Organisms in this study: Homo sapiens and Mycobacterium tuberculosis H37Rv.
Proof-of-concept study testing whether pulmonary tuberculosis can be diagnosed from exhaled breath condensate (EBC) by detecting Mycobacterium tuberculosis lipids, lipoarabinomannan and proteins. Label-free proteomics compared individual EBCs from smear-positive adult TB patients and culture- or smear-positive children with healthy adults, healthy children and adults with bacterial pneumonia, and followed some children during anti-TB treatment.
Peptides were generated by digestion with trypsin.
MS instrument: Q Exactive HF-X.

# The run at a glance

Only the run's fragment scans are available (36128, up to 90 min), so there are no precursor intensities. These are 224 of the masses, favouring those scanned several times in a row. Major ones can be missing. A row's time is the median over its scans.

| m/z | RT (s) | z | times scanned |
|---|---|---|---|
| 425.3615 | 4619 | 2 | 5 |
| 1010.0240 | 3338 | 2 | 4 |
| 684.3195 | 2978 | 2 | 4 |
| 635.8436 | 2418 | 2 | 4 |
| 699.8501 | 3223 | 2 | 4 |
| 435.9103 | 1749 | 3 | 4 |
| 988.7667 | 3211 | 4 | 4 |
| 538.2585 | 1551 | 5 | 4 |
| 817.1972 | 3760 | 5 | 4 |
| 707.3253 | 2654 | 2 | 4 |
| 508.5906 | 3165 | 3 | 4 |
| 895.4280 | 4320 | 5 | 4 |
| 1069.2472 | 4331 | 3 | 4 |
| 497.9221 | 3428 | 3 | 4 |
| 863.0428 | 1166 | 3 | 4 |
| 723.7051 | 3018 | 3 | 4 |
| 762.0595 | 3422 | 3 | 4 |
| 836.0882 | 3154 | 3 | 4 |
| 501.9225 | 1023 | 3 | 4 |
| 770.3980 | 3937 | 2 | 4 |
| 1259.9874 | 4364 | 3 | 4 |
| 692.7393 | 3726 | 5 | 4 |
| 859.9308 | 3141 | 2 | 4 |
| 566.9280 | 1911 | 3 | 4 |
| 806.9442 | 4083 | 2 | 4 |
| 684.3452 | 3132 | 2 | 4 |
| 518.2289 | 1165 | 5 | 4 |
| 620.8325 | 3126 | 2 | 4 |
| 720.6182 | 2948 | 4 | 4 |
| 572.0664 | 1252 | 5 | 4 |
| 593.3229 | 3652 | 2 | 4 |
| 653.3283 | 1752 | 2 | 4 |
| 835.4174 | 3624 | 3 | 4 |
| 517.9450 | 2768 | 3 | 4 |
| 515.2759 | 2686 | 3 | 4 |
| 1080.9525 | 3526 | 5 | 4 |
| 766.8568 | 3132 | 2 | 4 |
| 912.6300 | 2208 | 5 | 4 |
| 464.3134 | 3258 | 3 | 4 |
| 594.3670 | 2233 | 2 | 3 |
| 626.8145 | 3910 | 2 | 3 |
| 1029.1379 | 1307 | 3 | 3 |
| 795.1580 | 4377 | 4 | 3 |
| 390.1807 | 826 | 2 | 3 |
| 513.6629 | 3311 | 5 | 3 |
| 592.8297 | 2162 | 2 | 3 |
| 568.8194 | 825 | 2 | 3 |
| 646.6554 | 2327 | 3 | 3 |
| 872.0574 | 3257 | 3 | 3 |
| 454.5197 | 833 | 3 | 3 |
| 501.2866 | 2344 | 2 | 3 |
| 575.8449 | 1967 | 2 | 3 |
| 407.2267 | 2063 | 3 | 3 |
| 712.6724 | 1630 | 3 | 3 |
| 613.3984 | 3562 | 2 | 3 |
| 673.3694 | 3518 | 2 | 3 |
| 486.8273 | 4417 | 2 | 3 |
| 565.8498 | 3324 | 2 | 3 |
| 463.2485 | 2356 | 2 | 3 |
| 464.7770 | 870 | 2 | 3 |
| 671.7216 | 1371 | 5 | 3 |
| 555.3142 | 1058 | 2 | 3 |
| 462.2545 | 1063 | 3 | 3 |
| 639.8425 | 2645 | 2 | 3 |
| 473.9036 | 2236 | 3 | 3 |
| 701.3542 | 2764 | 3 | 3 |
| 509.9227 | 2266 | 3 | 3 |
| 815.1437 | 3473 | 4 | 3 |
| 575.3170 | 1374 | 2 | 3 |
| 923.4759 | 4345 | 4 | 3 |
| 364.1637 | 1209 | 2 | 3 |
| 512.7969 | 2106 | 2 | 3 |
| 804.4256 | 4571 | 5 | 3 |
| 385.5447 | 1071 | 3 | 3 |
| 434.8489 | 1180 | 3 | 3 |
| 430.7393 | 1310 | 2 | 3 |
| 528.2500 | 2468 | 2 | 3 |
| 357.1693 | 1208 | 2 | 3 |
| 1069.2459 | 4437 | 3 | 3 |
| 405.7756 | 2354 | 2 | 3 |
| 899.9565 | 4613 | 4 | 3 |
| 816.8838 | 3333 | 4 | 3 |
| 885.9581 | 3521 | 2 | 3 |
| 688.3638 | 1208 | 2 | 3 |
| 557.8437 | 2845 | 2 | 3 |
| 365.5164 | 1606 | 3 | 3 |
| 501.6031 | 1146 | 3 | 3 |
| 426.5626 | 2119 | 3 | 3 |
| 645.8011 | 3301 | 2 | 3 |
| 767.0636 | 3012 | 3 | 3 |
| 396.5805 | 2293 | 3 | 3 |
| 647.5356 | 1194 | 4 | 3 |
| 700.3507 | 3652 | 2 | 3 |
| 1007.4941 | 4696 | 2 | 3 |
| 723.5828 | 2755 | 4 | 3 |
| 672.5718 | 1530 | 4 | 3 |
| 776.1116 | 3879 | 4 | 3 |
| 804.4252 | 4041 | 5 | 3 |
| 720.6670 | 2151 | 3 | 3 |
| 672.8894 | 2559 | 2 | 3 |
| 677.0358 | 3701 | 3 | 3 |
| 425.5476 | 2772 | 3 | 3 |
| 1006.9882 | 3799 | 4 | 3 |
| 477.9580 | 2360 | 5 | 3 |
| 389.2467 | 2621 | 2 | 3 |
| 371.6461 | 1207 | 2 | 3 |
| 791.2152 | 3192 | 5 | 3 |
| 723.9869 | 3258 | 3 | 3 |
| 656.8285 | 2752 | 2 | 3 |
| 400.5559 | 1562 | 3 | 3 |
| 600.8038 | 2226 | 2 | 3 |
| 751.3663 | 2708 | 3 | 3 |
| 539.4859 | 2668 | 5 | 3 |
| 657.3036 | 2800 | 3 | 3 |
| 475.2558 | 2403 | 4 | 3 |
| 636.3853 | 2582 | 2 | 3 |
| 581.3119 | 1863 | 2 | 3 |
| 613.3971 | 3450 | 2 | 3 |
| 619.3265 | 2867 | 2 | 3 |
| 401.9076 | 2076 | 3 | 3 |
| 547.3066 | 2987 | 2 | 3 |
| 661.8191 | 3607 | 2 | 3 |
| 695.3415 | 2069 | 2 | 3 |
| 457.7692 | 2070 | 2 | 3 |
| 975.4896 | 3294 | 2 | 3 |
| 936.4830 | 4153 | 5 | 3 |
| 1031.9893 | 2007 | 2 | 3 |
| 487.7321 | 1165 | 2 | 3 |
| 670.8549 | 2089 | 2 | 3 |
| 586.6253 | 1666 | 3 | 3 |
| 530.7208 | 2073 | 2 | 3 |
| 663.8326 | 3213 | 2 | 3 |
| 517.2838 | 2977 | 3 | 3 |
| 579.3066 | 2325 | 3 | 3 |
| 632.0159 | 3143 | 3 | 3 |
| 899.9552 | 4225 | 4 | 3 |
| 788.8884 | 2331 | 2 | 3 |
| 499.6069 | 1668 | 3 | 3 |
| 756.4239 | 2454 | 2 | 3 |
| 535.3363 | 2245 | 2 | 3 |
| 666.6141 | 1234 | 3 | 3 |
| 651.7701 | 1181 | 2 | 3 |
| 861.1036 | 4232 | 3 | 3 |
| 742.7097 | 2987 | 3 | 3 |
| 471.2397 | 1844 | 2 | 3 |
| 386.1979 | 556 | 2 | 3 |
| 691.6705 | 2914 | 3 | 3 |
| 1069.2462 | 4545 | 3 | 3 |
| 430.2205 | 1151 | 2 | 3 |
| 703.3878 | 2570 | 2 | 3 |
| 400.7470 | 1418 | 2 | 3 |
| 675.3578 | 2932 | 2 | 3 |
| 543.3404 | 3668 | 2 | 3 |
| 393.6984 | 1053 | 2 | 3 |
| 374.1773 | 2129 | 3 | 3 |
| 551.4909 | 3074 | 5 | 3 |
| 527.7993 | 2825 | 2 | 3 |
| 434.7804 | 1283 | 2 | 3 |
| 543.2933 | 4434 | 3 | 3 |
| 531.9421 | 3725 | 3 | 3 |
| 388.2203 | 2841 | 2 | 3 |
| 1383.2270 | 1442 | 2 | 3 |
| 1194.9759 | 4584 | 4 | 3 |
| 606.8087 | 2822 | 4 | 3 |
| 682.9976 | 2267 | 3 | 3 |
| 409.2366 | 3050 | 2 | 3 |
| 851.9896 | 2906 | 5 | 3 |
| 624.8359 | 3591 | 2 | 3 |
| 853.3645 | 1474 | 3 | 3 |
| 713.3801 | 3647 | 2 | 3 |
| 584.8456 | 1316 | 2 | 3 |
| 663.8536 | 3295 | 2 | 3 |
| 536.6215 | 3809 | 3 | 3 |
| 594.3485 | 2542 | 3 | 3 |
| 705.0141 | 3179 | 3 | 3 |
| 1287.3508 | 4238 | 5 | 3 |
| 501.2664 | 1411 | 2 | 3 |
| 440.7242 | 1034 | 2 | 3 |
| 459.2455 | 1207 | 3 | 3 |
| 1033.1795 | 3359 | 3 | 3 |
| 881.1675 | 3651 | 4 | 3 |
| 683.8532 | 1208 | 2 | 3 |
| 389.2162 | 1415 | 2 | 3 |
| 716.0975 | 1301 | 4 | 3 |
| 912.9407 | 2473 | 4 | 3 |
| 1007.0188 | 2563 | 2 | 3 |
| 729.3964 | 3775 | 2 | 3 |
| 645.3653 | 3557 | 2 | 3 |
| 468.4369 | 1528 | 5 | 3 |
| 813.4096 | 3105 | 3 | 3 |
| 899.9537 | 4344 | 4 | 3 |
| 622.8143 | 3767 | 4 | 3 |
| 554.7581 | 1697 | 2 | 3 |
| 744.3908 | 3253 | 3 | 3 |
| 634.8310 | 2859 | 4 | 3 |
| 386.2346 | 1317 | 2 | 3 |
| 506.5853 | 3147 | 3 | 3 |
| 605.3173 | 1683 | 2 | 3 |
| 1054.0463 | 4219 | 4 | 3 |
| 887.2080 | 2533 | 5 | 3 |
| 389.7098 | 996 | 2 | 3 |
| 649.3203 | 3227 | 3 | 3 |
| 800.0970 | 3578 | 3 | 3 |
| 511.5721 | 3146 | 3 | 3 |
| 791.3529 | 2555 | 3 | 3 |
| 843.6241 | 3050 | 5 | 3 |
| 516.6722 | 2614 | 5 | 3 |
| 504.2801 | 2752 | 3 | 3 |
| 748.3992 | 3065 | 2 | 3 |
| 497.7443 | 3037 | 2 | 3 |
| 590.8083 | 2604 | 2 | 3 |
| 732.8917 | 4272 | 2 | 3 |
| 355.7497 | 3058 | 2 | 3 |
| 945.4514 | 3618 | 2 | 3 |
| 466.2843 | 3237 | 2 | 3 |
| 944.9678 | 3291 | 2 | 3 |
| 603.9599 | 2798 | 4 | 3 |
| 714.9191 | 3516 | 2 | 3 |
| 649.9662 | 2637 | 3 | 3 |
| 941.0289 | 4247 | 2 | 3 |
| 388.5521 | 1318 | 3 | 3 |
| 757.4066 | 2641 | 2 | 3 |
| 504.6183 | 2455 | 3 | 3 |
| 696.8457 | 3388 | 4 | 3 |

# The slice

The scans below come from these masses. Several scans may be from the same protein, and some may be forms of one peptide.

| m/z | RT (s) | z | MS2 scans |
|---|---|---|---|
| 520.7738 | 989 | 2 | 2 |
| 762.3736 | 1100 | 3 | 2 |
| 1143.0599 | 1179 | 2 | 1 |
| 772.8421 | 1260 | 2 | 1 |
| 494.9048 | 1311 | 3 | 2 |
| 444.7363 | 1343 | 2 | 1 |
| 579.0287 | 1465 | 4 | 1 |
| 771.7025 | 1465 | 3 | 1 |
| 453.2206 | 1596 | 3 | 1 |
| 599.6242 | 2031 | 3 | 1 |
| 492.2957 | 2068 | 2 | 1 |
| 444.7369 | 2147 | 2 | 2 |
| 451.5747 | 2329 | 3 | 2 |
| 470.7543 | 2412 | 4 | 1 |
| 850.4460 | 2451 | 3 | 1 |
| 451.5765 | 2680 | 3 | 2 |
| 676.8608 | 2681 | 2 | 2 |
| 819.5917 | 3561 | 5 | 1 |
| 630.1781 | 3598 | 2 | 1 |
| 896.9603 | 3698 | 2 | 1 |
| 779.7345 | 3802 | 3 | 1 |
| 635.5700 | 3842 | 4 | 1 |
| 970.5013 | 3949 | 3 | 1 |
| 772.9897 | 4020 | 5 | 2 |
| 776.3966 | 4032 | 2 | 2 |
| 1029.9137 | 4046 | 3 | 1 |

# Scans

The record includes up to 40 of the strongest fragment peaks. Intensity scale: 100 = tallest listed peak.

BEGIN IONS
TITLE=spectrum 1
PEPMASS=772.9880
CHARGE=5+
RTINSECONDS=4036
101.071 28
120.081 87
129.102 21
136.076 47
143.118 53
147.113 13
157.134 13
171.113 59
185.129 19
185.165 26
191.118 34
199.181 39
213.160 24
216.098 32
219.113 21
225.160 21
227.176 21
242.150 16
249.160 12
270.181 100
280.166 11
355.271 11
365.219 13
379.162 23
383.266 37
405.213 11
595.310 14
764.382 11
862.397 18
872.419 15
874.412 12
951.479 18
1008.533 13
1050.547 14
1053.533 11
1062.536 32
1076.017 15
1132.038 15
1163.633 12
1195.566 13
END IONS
What each peak is: no ion series assigned
Candidate: no peptide assigned

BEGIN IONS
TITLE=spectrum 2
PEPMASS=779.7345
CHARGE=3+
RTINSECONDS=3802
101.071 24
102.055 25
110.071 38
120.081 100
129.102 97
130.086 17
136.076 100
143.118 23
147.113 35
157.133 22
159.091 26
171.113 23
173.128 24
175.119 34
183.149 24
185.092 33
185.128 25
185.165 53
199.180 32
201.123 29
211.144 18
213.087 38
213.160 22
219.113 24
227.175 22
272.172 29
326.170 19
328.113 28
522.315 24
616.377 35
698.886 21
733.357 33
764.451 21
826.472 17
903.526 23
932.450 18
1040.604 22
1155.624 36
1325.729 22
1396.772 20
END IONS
What each peak is:
- 175.12: y(1)+
- 272.17: y(2)+
- 522.32: y(4)+
- 764.45: y(6)+
- 1040.60: y(8)+
- 1155.62: y(9)+
- 1325.73: y(11)+
- 1396.77: y(12)+
- 698.89: y(12)++
- 826.47: y(15)++
- 213.09: b(2)+
- 328.11: b(3)+
- 185.09: a(2)+
- 101.07: immonium Q
- 102.06: immonium E
- 110.07: immonium H
- 136.08: immonium Y
Candidate: DPDTEQAALAAVDYINKHLPR
Estimated confidence: almost certain

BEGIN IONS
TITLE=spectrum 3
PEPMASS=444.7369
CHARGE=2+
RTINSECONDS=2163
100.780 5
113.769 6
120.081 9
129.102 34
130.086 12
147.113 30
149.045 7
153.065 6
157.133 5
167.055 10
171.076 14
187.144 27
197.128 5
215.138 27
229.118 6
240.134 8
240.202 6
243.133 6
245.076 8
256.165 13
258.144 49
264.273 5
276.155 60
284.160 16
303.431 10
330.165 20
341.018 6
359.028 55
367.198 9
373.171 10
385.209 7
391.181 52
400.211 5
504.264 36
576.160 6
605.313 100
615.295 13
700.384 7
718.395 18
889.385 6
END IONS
What each peak is:
- 147.11: y(1)+
- 276.16: y(2)+
- 391.18: y(3)+
- 504.26: y(4)+
- 605.31: y(5)+
- 718.40: y(6)+
- 171.08: b(2)+
- 284.16: b(3)+
- 385.21: b(4)+
- 129.10: y(1)-H2O+
- 130.09: y(1)-NH3+
- 258.14: y(2)-H2O+
- 373.17: y(3)-H2O+
- 700.38: y(6)-H2O+
- 153.07: b(2)-H2O+
- 367.20: b(4)-H2O+
- 256.17: a(3)+
- 187.14: int. LT-CO
- 197.13: int. LT-H2O
- 215.14: int. LT
- 229.12: int. ID
- 245.08: int. DE
- 330.17: int. TID
Candidate: (+27.99)-AALTIDEK
Estimated confidence: highly likely

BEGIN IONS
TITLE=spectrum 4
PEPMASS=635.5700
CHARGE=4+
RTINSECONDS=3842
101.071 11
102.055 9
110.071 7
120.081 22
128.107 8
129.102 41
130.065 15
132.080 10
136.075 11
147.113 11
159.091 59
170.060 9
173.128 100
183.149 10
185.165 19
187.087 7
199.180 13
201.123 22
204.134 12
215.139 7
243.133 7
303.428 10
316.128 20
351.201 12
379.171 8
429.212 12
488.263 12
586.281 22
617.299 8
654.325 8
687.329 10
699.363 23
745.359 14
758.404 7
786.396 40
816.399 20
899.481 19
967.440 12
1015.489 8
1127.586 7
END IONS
What each peak is: no ion series assigned
Candidate: unidentified

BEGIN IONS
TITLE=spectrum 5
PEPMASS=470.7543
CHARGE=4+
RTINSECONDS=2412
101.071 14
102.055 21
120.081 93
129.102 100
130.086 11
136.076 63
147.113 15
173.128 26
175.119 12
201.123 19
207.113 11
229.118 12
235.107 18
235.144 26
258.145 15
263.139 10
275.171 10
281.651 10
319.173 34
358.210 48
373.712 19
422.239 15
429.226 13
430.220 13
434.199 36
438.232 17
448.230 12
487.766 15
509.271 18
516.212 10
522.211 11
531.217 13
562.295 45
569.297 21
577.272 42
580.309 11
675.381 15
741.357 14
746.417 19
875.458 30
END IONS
What each peak is:
- 175.12: y(1)+
- 319.17: y(3)+
- 434.20: y(4)+
- 562.30: y(5)+
- 281.65: y(5)++
- 675.38: y(6)+
- 746.42: y(7)+
- 373.71: y(7)++
- 875.46: y(8)+
- 438.23: y(8)++
- 487.77: y(9)++
- 569.30: y(10)++
- 429.23: y(8)-H2O++
- 173.13: int. TV-CO
- 201.12: int. TV
- 229.12: int. VE
- 235.14: int. VY-CO
- 263.14: int. VY
- 102.06: immonium E
- 120.08: immonium F
- 136.08: immonium Y
Candidate: VKD(-18.01)FATVYVEAIKDSGR
Estimated confidence: about even
Also possible: VKDFAT(-18.01)VYVEAIKDSGR [about even]
Positional isomers that this scan does not fully resolve.

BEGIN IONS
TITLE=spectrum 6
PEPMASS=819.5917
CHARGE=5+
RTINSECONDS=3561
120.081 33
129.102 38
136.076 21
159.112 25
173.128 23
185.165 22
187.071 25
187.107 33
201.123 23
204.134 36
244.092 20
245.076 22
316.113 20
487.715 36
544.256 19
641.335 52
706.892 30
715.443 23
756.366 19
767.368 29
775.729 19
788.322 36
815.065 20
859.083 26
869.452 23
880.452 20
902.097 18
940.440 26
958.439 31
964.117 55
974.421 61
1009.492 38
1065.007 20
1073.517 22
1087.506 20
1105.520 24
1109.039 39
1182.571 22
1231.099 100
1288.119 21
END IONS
What each peak is:
- 204.13: y(2)+
- 641.34: y(6)+
- 756.37: y(7)+
- 869.45: y(8)+
- 1009.49: y(18)++
- 1073.52: y(19)++
- 1109.04: y(20)++
- 1182.57: y(21)++
- 1231.10: y(22)++
- 1288.12: y(23)++
- 859.08: y(23)+++
- 902.10: y(24)+++
- 940.44: y(25)+++
- 964.12: y(26)+++
- 187.11: b(2)+
- 1105.52: b(12)+
- 129.10: y(1)-H2O+
- 1065.01: y(19)-NH3++
- 788.32: b(9)-H2O+
- 974.42: b(11)-H2O+
- 1087.51: b(12)-H2O+
- 159.11: a(2)+
- 173.13: int. SL-CO
- 187.07: int. AD
- 201.12: int. SL
- 244.09: int. EN
- 245.08: int. DE
- 316.11: int. ADE
- 120.08: immonium F
Candidate: VSN(+0.98)GAGTMSVSLVADENPFAQGALRSEDC(+57.02)FILDHGKDGK
Estimated confidence: more likely than not

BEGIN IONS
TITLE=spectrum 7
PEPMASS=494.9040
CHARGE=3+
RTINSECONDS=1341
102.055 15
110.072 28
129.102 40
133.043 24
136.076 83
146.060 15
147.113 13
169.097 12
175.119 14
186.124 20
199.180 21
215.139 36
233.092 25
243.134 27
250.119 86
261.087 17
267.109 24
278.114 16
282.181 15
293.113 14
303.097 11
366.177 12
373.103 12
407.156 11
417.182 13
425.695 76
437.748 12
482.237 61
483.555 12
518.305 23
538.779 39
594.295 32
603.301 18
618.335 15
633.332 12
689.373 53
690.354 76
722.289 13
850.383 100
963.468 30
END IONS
What each peak is:
- 147.11: y(1)+
- 518.31: y(4)+
- 690.35: y(6)+
- 425.70: y(7)++
- 963.47: y(8)+
- 482.24: y(8)++
- 538.78: y(9)++
- 603.30: y(10)++
- 278.11: b(2)+
- 407.16: b(3)+
- 850.38: b(7)+
- 129.10: y(1)-H2O+
- 417.18: y(7)-NH3++
- 594.30: y(10)-H2O++
- 261.09: b(2)-NH3+
- 250.12: a(2)+
- 215.14: int. EL-CO
- 243.13: int. EL
- 293.11: int. YE
- 102.06: immonium E
- 133.04: immonium C(cam)
- 136.08: immonium Y
Candidate: NYELLC(+57.02)GDNTRK
Estimated confidence: almost certain

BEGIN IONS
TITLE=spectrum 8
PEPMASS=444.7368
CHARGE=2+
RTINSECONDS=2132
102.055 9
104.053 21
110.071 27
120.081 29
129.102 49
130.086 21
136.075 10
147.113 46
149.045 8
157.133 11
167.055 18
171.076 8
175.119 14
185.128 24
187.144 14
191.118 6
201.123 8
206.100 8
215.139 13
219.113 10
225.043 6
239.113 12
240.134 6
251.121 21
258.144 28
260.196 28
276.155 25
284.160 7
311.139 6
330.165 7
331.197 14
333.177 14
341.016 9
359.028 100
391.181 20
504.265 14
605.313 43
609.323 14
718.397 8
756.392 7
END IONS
Same precursor as scan 3. Recurring here: scan 3's b(2)+, b(3)+, y(1)+, y(2)+, y(3)+, y(4)+, y(5)+ and y(6)+.
What each peak is:
- 147.11: y(1)+
- 276.16: y(2)+
- 391.18: y(3)+
- 504.27: y(4)+
- 605.31: y(5)+
- 718.40: y(6)+
- 171.08: b(2)+
- 284.16: b(3)+
- 129.10: y(1)-H2O+
- 130.09: y(1)-NH3+
- 258.14: y(2)-H2O+
- 330.17: int. TID
- 102.06: immonium E
Candidate: (+27.99)-AALTIDEK
Estimated confidence: highly likely

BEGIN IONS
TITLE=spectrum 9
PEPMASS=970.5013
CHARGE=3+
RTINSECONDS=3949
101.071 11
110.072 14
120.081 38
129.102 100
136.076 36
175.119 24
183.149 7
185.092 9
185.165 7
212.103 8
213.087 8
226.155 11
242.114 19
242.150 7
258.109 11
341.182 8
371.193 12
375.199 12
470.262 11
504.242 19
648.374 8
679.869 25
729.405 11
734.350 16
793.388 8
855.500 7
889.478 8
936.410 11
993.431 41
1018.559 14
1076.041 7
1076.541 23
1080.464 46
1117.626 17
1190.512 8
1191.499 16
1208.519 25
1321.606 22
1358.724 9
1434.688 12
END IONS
What each peak is:
- 175.12: y(1)+
- 375.20: y(3)+
- 504.24: y(4)+
- 734.35: y(6)+
- 936.41: y(8)+
- 993.43: y(9)+
- 1080.46: y(10)+
- 1208.52: y(11)+
- 1321.61: y(12)+
- 1434.69: y(13)+
- 258.11: b(3)+
- 371.19: b(4)+
- 470.26: b(5)+
- 855.50: b(9)+
- 1018.56: b(10)+
- 1117.63: b(11)+
- 1190.51: y(11)-H2O+
- 1191.50: y(11)-NH3+
- 1076.04: y(20)-NH3++
- 1358.72: b(14)-H2O+
- 679.87: b(14)-H2O++
- 729.41: b(15)-H2O++
- 242.15: int. LQ
- 101.07: immonium Q
- 136.08: immonium Y
Candidate: ADALVGKSIYVSATVILQSGSDMVEAER
Estimated confidence: almost certain

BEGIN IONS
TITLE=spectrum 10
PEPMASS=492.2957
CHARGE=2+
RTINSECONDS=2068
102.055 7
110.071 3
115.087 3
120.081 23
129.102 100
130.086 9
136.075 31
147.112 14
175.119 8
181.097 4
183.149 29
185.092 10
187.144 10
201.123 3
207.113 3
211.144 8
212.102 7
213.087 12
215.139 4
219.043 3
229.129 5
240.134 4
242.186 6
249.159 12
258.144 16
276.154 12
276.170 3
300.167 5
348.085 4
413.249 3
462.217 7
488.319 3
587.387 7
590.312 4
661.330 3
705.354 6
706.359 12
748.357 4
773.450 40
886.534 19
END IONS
What each peak is:
- 175.12: y(1)+
- 488.32: y(4)+
- 587.39: y(5)+
- 773.45: y(7)+
- 886.53: y(8)+
- 211.14: b(2)+
- 183.15: a(2)+
- 102.06: immonium E
Candidate: PLGEVVTLR
Estimated confidence: almost certain

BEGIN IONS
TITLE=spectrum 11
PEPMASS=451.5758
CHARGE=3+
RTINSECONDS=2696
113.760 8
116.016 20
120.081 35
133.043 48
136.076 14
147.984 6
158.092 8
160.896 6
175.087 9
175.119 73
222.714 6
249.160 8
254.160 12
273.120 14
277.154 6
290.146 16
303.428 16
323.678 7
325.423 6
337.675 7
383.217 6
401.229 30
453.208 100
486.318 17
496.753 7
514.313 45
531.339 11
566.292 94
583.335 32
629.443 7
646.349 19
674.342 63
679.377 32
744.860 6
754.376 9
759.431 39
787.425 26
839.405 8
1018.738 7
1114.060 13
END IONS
What each peak is:
- 175.12: y(1)+
- 290.15: y(2)+
- 453.21: y(3)+
- 566.29: y(4)+
- 679.38: y(5)+
- 839.41: y(6)+
- 254.16: b(2)+
- 401.23: b(3)+
- 514.31: b(4)+
- 674.34: b(5)+
- 337.68: b(5)++
- 787.43: b(6)+
- 158.09: y(1)-NH3+
- 273.12: y(2)-NH3+
- 383.22: b(3)-H2O+
- 486.32: a(4)+
- 646.35: a(5)+
- 759.43: a(6)+
- 249.16: int. LY-CO
- 277.15: int. LY
- 120.08: immonium F
- 133.04: immonium C(cam)
- 136.08: immonium Y
Candidate: RPFLC(+57.02)ILYDR
Estimated confidence: almost certain

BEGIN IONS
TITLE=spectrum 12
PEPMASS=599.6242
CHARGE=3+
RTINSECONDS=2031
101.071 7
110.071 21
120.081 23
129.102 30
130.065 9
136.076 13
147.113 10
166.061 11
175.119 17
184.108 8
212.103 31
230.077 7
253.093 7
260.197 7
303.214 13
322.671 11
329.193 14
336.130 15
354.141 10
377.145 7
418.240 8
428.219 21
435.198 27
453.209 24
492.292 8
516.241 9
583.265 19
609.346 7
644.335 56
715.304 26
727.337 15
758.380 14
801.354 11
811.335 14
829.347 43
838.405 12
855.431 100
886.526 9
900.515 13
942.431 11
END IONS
What each peak is:
- 147.11: y(1)+
- 303.21: y(2)+
- 418.24: y(3)+
- 644.34: y(5)+
- 322.67: y(5)++
- 758.38: y(6)+
- 855.43: y(7)+
- 428.22: y(7)++
- 166.06: b(1)+
- 253.09: b(2)+
- 354.14: b(3)+
- 453.21: b(4)+
- 715.30: b(6)+
- 829.35: b(7)+
- 942.43: b(8)+
- 129.10: y(1)-H2O+
- 838.41: y(7)-NH3+
- 336.13: b(3)-H2O+
- 435.20: b(4)-H2O+
- 811.34: b(7)-H2O+
- 801.35: a(7)+
- 184.11: int. PN-CO
- 212.10: int. PN
- 230.08: int. DN
- 377.15: int. FDN
- 110.07: immonium H
- 120.08: immonium F
Candidate: (+27.99)-HSTVFDNLPNPEDRK
Estimated confidence: highly likely

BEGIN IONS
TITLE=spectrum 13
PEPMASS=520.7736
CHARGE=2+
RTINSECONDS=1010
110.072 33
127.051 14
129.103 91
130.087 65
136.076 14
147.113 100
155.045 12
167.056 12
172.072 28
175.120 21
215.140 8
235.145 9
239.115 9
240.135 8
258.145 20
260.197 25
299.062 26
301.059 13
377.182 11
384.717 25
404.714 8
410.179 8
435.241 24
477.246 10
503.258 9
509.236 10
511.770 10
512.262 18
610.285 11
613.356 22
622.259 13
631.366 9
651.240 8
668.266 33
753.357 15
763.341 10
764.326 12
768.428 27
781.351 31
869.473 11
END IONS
What each peak is:
- 147.11: y(1)+
- 260.20: y(2)+
- 631.37: y(5)+
- 768.43: y(6)+
- 384.72: y(6)++
- 869.47: y(7)+
- 435.24: y(7)++
- 172.07: b(2)+
- 410.18: b(4)+
- 668.27: b(6)+
- 781.35: b(7)+
- 129.10: y(1)-H2O+
- 130.09: y(1)-NH3+
- 613.36: y(5)-H2O+
- 155.05: b(2)-NH3+
- 651.24: b(6)-NH3+
- 763.34: b(7)-H2O+
- 764.33: b(7)-NH3+
- 753.36: a(7)+
- 511.77: p-H2O++
- 512.26: p-NH3++
- 239.12: int. TH
- 509.24: int. HT(+27.99)EI
- 110.07: immonium H
Candidate: GNTHT(+27.99)EILK
Estimated confidence: highly likely

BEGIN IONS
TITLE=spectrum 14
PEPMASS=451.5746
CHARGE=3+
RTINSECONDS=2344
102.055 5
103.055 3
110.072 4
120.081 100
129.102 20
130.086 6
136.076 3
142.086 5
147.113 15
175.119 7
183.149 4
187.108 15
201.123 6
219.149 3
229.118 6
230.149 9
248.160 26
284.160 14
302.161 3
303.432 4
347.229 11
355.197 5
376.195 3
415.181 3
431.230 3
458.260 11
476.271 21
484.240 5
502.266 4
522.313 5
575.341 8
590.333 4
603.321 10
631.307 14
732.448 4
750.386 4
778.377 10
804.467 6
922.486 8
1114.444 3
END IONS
What each peak is:
- 147.11: y(1)+
- 248.16: y(2)+
- 347.23: y(3)+
- 476.27: y(4)+
- 575.34: y(5)+
- 922.49: y(8)+
- 603.32: y(10)++
- 431.23: b(3)+
- 502.27: b(4)+
- 631.31: b(5)+
- 778.38: b(6)+
- 129.10: y(1)-H2O+
- 130.09: y(1)-NH3+
- 230.15: y(2)-H2O+
- 458.26: y(4)-H2O+
- 750.39: a(6)+
- 201.12: int. VT
- 229.12: int. VE
- 284.16: int. PK(+58.01)
- 355.20: int. PK(+58.01)A
- 484.24: int. PK(+58.01)AE
- 102.06: immonium E
- 120.08: immonium F
Candidate: FPK(+58.01)AEFVEVTK
Estimated confidence: more likely than not

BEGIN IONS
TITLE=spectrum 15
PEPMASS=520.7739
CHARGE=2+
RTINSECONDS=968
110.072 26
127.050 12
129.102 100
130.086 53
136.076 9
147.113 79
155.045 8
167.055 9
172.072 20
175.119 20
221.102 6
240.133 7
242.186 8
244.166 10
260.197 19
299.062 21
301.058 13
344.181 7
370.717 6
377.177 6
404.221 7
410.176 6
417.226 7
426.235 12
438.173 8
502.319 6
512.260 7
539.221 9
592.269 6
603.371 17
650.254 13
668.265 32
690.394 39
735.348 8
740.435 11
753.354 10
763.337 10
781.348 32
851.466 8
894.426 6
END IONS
Same precursor as scan 13. A modification may sit on another residue here, which would move the fragments between the two sites. Shared peaks include that scan's b(2)+, b(6)+, b(7)+, y(1)+ and y(2)+.
What each peak is:
- 147.11: y(1)+
- 260.20: y(2)+
- 502.32: y(4)+
- 603.37: y(5)+
- 740.44: y(6)+
- 370.72: y(6)++
- 172.07: b(2)+
- 438.17: b(4)+
- 539.22: b(5)+
- 668.27: b(6)+
- 781.35: b(7)+
- 894.43: b(8)+
- 129.10: y(1)-H2O+
- 130.09: y(1)-NH3+
- 242.19: y(2)-H2O+
- 851.47: y(7)-H2O+
- 426.24: y(7)-H2O++
- 155.05: b(2)-NH3+
- 650.25: b(6)-H2O+
- 763.34: b(7)-H2O+
- 410.18: a(4)+
- 753.35: a(7)+
- 512.26: p-NH3++
- 344.18: int. TEI
- 110.07: immonium H
Candidate: GNT(+27.99)HTEILK
Estimated confidence: highly likely

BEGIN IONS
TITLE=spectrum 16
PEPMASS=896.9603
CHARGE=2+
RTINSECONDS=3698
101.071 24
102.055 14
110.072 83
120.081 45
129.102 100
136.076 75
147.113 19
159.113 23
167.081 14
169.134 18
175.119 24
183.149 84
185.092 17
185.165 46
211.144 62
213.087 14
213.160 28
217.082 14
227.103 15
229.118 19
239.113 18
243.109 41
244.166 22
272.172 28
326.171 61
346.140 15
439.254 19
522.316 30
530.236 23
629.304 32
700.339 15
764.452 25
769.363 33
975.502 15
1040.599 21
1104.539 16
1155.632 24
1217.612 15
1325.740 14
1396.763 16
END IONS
What each peak is:
- 243.11: y(2)+
- 975.50: y(8)+
- 1104.54: y(9)+
- 1217.61: y(10)+
- 213.16: b(2)+
- 185.17: a(2)+
- 102.06: immonium E
- 110.07: immonium H
- 120.08: immonium F
- 136.08: immonium Y
Candidate: LVDTFLEDVKNLYHS
Estimated confidence: more likely than not

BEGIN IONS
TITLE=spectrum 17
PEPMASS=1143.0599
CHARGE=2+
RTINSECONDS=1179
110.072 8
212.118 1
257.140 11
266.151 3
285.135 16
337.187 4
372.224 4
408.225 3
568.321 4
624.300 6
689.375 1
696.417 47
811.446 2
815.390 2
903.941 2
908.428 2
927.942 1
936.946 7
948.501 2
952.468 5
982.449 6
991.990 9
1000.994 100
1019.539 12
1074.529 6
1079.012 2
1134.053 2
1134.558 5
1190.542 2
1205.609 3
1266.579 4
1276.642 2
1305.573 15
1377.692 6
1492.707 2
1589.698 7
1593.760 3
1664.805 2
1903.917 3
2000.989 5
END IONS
What each peak is:
- 372.22: y(4)+
- 696.42: y(7)+
- 811.45: y(8)+
- 948.50: y(9)+
- 1019.54: y(10)+
- 1134.56: y(11)+
- 1205.61: y(12)+
- 1276.64: y(13)+
- 1377.69: y(14)+
- 1492.71: y(15)+
- 1593.76: y(16)+
- 1664.81: y(17)+
- 903.94: y(19)++
- 1903.92: y(20)+
- 952.47: y(20)++
- 2000.99: y(21)+
- 1000.99: y(21)++
- 1074.53: y(22)++
- 285.14: b(2)+
- 908.43: b(9)+
- 1266.58: b(13)+
- 1589.70: b(16)+
- 991.99: y(21)-H2O++
- 257.14: a(2)+
- 1134.05: p-H2O++
- 266.15: int. PPA
- 337.19: int. PPAA
- 408.23: int. PPAAA
- 110.07: immonium H
Candidate: HFPPAAATDTAADAHDPARPGAK
Estimated confidence: almost certain

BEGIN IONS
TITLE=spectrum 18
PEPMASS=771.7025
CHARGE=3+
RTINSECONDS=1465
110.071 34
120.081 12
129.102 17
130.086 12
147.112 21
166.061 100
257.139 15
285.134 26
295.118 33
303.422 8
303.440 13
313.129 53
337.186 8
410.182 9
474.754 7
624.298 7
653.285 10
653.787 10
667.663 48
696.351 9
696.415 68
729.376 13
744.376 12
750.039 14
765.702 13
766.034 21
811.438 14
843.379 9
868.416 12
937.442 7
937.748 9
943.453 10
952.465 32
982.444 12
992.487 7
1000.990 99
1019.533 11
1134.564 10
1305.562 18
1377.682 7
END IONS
Relative to scan 17, this peptide measures about 27.98 Da heavier. Shared peaks include that scan's y(7)+, y(8)+, y(10)+, y(11)+, y(14)+, y(20)++ and y(21)++.
What each peak is:
- 147.11: y(1)+
- 696.42: y(7)+
- 811.44: y(8)+
- 474.75: y(9)++
- 1019.53: y(10)+
- 1134.56: y(11)+
- 1377.68: y(14)+
- 868.42: y(18)++
- 952.47: y(20)++
- 1000.99: y(21)++
- 667.66: y(21)+++
- 166.06: b(1)+
- 313.13: b(2)+
- 410.18: b(3)+
- 129.10: y(1)-H2O+
- 130.09: y(1)-NH3+
- 943.45: y(20)-H2O++
- 992.49: y(21)-NH3++
- 295.12: b(2)-H2O+
- 285.13: a(2)+
- 765.70: p-H2O+++
- 766.03: p-NH3+++
- 337.19: int. PPAA
- 110.07: immonium H
- 120.08: immonium F
Candidate: (+27.99)-HFPPAAATDTAADAHDPARPGAK
Estimated confidence: highly likely

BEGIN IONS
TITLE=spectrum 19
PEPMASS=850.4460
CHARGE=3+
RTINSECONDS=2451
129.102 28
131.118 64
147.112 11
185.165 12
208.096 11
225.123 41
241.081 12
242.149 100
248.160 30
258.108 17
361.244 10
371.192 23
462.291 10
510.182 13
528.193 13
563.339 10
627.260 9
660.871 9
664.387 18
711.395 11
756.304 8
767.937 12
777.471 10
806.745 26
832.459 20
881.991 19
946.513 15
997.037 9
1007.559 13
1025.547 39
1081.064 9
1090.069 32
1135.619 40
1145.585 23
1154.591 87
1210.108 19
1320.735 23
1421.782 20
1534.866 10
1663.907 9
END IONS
What each peak is:
- 147.11: y(1)+
- 248.16: y(2)+
- 361.24: y(3)+
- 462.29: y(4)+
- 563.34: y(5)+
- 664.39: y(6)+
- 777.47: y(7)+
- 1007.56: y(9)+
- 1135.62: y(11)+
- 1320.74: y(13)+
- 660.87: y(13)++
- 1421.78: y(14)+
- 711.40: y(14)++
- 1534.87: y(15)+
- 767.94: y(15)++
- 1663.91: y(16)+
- 832.46: y(16)++
- 881.99: y(17)++
- 946.51: y(18)++
- 997.04: y(19)++
- 1025.55: y(20)++
- 1090.07: y(21)++
- 1154.59: y(22)++
- 242.15: b(2)+
- 371.19: b(3)+
- 129.10: y(1)-H2O+
- 1081.06: y(21)-H2O++
- 1145.59: y(22)-H2O++
- 1210.11: y(23)-NH3++
- 225.12: b(2)-NH3+
- 258.11: int. QE
Candidate: IQEEGTEVELTGKGATEITTTITK
Estimated confidence: almost certain

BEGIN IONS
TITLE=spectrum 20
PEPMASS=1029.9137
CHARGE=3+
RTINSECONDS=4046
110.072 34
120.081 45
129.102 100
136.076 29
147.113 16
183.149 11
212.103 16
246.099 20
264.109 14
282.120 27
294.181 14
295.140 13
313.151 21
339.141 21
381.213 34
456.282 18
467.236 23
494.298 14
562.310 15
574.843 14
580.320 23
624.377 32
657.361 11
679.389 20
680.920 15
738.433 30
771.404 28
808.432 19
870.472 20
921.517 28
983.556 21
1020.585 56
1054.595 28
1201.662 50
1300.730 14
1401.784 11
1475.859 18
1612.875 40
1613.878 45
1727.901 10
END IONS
What each peak is:
- 147.11: y(1)+
- 294.18: y(2)+
- 381.21: y(3)+
- 494.30: y(4)+
- 657.36: y(5)+
- 771.40: y(6)+
- 870.47: y(7)+
- 983.56: y(8)+
- 1054.60: y(9)+
- 1201.66: y(10)+
- 1300.73: y(11)+
- 1401.78: y(12)+
- 1612.88: y(14)+
- 1727.90: y(15)+
- 282.12: b(3)+
- 339.14: b(4)+
- 467.24: b(5)+
- 580.32: b(6)+
- 679.39: b(7)+
- 808.43: b(8)+
- 921.52: b(9)+
- 1020.59: b(10)+
- 574.84: b(11)++
- 624.38: b(12)++
- 680.92: b(13)++
- 1475.86: b(14)+
- 738.43: b(14)++
- 129.10: y(1)-H2O+
- 264.11: b(3)-H2O+
- 562.31: b(6)-H2O+
- 212.10: int. PN
- 295.14: int. PNT-H2O
- 313.15: int. PNT
- 456.28: int. KVLD
- 110.07: immonium H
- 120.08: immonium F
- 136.08: immonium Y
- 1613.88: y(14)+ 13C
Candidate: GSHGKIVELVKVLDPNTVFALVNYISFK
Estimated confidence: almost certain

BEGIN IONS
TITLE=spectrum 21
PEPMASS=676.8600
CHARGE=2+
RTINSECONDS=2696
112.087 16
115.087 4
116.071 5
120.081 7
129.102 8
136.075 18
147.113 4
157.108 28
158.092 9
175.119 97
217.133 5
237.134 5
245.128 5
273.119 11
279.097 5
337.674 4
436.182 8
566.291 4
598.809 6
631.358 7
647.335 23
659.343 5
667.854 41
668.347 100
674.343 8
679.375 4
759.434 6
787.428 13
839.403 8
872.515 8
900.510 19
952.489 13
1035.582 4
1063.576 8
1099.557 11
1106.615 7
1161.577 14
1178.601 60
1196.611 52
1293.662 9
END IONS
Same neutral mass as scan 11, at another charge and at about the same time. Shared peaks include that scan's b(5)+, b(5)++, b(6)+, y(1)+, y(4)+, y(5)+ and y(6)+.
What each peak is:
- 175.12: y(1)+
- 566.29: y(4)+
- 679.38: y(5)+
- 839.40: y(6)+
- 952.49: y(7)+
- 1099.56: y(8)+
- 1196.61: y(9)+
- 598.81: y(9)++
- 674.34: b(5)+
- 337.67: b(5)++
- 787.43: b(6)+
- 900.51: b(7)+
- 1063.58: b(8)+
- 1178.60: b(9)+
- 157.11: y(1)-H2O+
- 158.09: y(1)-NH3+
- 273.12: y(2)-NH3+
- 436.18: y(3)-NH3+
- 237.13: b(2)-NH3+
- 1161.58: b(9)-NH3+
- 759.43: a(6)+
- 872.52: a(7)+
- 1035.58: a(8)+
- 667.85: p-H2O++
- 668.35: p-NH3++
- 217.13: int. PF-CO
- 245.13: int. PF
- 279.10: int. YD
- 112.09: immonium R-NH3
- 120.08: immonium F
- 136.08: immonium Y
Candidate: RPFLC(+57.02)ILYDR
Estimated confidence: almost certain

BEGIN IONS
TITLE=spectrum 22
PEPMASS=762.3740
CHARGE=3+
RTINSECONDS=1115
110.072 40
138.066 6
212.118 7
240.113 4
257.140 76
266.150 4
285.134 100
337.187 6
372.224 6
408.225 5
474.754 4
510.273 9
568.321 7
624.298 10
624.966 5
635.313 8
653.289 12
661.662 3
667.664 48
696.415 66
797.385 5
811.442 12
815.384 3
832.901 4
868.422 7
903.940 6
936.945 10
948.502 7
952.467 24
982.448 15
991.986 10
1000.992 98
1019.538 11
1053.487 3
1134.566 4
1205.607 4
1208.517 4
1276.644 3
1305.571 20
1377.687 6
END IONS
The same neutral mass as scan 17, at another charge. The peaks in common include scan 17's y(10)+, y(11)+, y(12)+, y(13)+, y(14)+, y(19)++, y(20)++ and y(21)++.
What each peak is:
- 372.22: y(4)+
- 696.42: y(7)+
- 811.44: y(8)+
- 948.50: y(9)+
- 474.75: y(9)++
- 1019.54: y(10)+
- 510.27: y(10)++
- 1134.57: y(11)+
- 1205.61: y(12)+
- 1276.64: y(13)+
- 1377.69: y(14)+
- 797.39: y(16)++
- 832.90: y(17)++
- 868.42: y(18)++
- 903.94: y(19)++
- 952.47: y(20)++
- 635.31: y(20)+++
- 1000.99: y(21)++
- 667.66: y(21)+++
- 285.13: b(2)+
- 991.99: y(21)-H2O++
- 257.14: a(2)+
- 266.15: int. PPA
- 337.19: int. PPAA
- 408.23: int. PPAAA
- 110.07: immonium H
Candidate: HFPPAAATDTAADAHDPARPGAK
Estimated confidence: almost certain

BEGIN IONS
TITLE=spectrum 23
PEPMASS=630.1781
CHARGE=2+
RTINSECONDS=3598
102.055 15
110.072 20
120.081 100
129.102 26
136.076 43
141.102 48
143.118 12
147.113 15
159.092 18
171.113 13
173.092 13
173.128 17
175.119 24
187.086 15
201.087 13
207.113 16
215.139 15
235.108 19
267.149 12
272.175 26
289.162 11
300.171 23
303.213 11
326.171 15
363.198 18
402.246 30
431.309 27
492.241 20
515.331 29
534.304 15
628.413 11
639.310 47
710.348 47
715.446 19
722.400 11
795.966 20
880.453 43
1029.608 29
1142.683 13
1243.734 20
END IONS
What each peak is: no ion series assigned
Candidate: unknown
Seems to contain ions of: FFEEGTEAVGLAFESTR [z=3] - y(1)+ 175.12, y(3)+ 363.20, y(4)+ 492.24, y(5)+ 639.31, y(6)+ 710.35, y(8)+ 880.45

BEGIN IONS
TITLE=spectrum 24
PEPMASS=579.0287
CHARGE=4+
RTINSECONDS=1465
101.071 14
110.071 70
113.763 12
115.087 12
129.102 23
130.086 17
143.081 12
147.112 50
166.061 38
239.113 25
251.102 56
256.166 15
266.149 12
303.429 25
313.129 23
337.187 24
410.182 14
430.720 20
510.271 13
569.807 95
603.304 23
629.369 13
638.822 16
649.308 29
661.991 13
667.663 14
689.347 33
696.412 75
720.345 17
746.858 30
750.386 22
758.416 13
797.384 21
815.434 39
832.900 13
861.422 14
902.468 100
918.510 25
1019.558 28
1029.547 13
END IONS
Same neutral mass as scan 18, at another charge and at about the same time. The peaks in common include that scan's b(1)+, b(2)+, b(3)+, y(1)+, y(7)+ and y(21)+++.
What each peak is:
- 147.11: y(1)+
- 696.41: y(7)+
- 510.27: y(10)++
- 603.30: y(12)++
- 638.82: y(13)++
- 689.35: y(14)++
- 746.86: y(15)++
- 797.38: y(16)++
- 832.90: y(17)++
- 667.66: y(21)+++
- 166.06: b(1)+
- 313.13: b(2)+
- 410.18: b(3)+
- 649.31: b(6)+
- 720.35: b(7)+
- 129.10: y(1)-H2O+
- 130.09: y(1)-NH3+
- 115.09: int. AA-CO
- 143.08: int. AA
- 266.15: int. PPA
- 337.19: int. PPAA
- 110.07: immonium H
Candidate: (+27.99)-HFPPAAATDTAADAHDPARPGAK
Estimated confidence: highly likely

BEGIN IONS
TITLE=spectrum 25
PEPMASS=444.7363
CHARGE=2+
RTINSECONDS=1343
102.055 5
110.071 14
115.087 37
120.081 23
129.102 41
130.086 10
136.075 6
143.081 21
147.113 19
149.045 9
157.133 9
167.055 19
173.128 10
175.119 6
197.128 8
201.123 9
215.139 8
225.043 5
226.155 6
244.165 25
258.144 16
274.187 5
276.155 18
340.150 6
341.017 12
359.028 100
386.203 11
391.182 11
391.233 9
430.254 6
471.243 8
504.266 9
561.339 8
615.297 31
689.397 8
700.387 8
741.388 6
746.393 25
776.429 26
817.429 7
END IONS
Same precursor as scan 8, but 13 min earlier. A modification may sit on another residue here, which would move the fragments between the two sites. Shared peaks include scan 8's y(1)+, y(2)+, y(3)+ and y(4)+.
What each peak is:
- 147.11: y(1)+
- 276.16: y(2)+
- 391.18: y(3)+
- 504.27: y(4)+
- 746.39: y(6)+
- 817.43: y(7)+
- 143.08: b(2)+
- 129.10: y(1)-H2O+
- 130.09: y(1)-NH3+
- 258.14: y(2)-H2O+
- 615.30: y(5)-H2O+
- 115.09: a(2)+
- 471.24: int. LT(+27.99)ID
- 102.06: immonium E
Candidate: AALT(+27.99)IDEK
Estimated confidence: highly likely

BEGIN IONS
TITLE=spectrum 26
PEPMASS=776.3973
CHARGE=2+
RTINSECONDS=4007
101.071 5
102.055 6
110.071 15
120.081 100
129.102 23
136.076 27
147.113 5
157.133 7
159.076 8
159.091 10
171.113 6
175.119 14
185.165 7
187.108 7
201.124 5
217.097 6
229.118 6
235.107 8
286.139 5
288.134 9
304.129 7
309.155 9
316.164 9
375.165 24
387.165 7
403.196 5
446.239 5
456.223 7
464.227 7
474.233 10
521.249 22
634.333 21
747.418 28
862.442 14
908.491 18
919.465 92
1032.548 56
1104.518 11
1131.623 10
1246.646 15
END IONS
What each peak is: no ion series assigned
Candidate: unidentified

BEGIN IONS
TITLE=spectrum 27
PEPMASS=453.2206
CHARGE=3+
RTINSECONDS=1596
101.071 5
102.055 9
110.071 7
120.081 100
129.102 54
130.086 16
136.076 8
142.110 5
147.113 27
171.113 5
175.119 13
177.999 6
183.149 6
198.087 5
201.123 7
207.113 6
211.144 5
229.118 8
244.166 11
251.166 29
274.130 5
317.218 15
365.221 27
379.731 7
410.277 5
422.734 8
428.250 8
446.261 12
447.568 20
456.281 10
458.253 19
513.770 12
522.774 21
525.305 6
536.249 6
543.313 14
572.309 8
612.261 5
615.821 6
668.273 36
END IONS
What each peak is:
- 147.11: y(1)+
- 317.22: y(3)+
- 446.26: y(4)+
- 668.27: y(5)+
- 456.28: b(4)+
- 543.31: b(5)+
- 129.10: y(1)-H2O+
- 130.09: y(1)-NH3+
- 428.25: y(4)-H2O+
- 211.14: b(2)-NH3+
- 525.31: b(5)-H2O+
- 171.11: int. GL
- 201.12: int. LD-CO
- 229.12: int. LD
- 102.06: immonium E
- 120.08: immonium F
Candidate: KVLDSFC(+119.00)EGLK
Estimated confidence: highly likely

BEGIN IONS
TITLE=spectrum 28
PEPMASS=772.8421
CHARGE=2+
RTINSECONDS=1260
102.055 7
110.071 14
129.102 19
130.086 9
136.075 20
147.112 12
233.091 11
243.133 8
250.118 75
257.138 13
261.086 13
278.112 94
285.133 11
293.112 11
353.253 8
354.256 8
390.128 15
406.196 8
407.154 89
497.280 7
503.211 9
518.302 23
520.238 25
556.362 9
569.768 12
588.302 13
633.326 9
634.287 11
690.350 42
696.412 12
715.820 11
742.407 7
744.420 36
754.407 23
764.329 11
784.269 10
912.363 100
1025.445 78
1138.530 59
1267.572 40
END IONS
Against scan 7, this peptide measures about 61.98 Da heavier. The peaks in common include scan 7's b(2)+, b(3)+, y(1)+, y(4)+ and y(6)+. Shifted by that mass, divided by the ion's charge: scan 7's b(7)+ to 912.36, y(8)+ to 1025.45, y(9)++ to 569.77, y(10)++ to 634.29.
What each peak is:
- 147.11: y(1)+
- 518.30: y(4)+
- 690.35: y(6)+
- 1025.45: y(8)+
- 1138.53: y(9)+
- 569.77: y(9)++
- 1267.57: y(10)+
- 634.29: y(10)++
- 715.82: y(11)++
- 278.11: b(2)+
- 407.15: b(3)+
- 520.24: b(4)+
- 633.33: b(5)+
- 912.36: b(7)+
- 129.10: y(1)-H2O+
- 130.09: y(1)-NH3+
- 261.09: b(2)-NH3+
- 390.13: b(3)-NH3+
- 503.21: b(4)-NH3+
- 250.12: a(2)+
- 764.33: p-NH3++
- 243.13: int. EL
- 293.11: int. YE
- 406.20: int. YEL
- 102.06: immonium E
- 136.08: immonium Y
Candidate: NYELLC(+119.00)GDNTRK
Estimated confidence: highly likely

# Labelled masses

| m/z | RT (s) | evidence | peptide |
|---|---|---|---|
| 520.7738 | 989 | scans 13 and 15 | GNTHT(+27.99)EILK |
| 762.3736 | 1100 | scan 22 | HFPPAAATDTAADAHDPARPGAK |
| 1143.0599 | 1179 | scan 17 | HFPPAAATDTAADAHDPARPGAK |
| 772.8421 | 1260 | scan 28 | NYELLC(+119.00)GDNTRK |
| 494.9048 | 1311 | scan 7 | NYELLC(+57.02)GDNTRK |
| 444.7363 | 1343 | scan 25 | AALT(+27.99)IDEK |
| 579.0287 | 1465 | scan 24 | (+27.99)-HFPPAAATDTAADAHDPARPGAK |
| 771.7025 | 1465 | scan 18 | (+27.99)-HFPPAAATDTAADAHDPARPGAK |
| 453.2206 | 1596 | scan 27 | KVLDSFC(+119.00)EGLK |
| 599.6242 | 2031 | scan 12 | (+27.99)-HSTVFDNLPNPEDRK |
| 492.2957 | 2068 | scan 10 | PLGEVVTLR |
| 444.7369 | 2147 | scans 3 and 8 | (+27.99)-AALTIDEK |
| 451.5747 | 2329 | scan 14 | FPK(+58.01)AEFVEVTK (uncertain) |
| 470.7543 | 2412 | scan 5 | VKD(-18.01)FATVYVEAIKDSGR (site uncertain) |
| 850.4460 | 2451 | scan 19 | IQEEGTEVELTGKGATEITTTITK |
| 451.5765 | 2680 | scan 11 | RPFLC(+57.02)ILYDR |
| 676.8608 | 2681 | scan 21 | RPFLC(+57.02)ILYDR |
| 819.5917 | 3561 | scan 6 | VSN(+0.98)GAGTMSVSLVADENPFAQGALRSEDC(+57.02)FILDHGKDGK (uncertain) |
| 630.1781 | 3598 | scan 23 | unassigned |
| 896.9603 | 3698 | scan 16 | LVDTFLEDVKNLYHS (uncertain) |
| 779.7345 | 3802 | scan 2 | DPDTEQAALAAVDYINKHLPR |
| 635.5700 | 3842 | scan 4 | unassigned |
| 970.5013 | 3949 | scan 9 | ADALVGKSIYVSATVILQSGSDMVEAER |
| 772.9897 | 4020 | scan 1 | unassigned |
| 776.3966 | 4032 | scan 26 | unassigned |
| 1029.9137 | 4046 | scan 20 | GSHGKIVELVKVLDPNTVFALVNYISFK |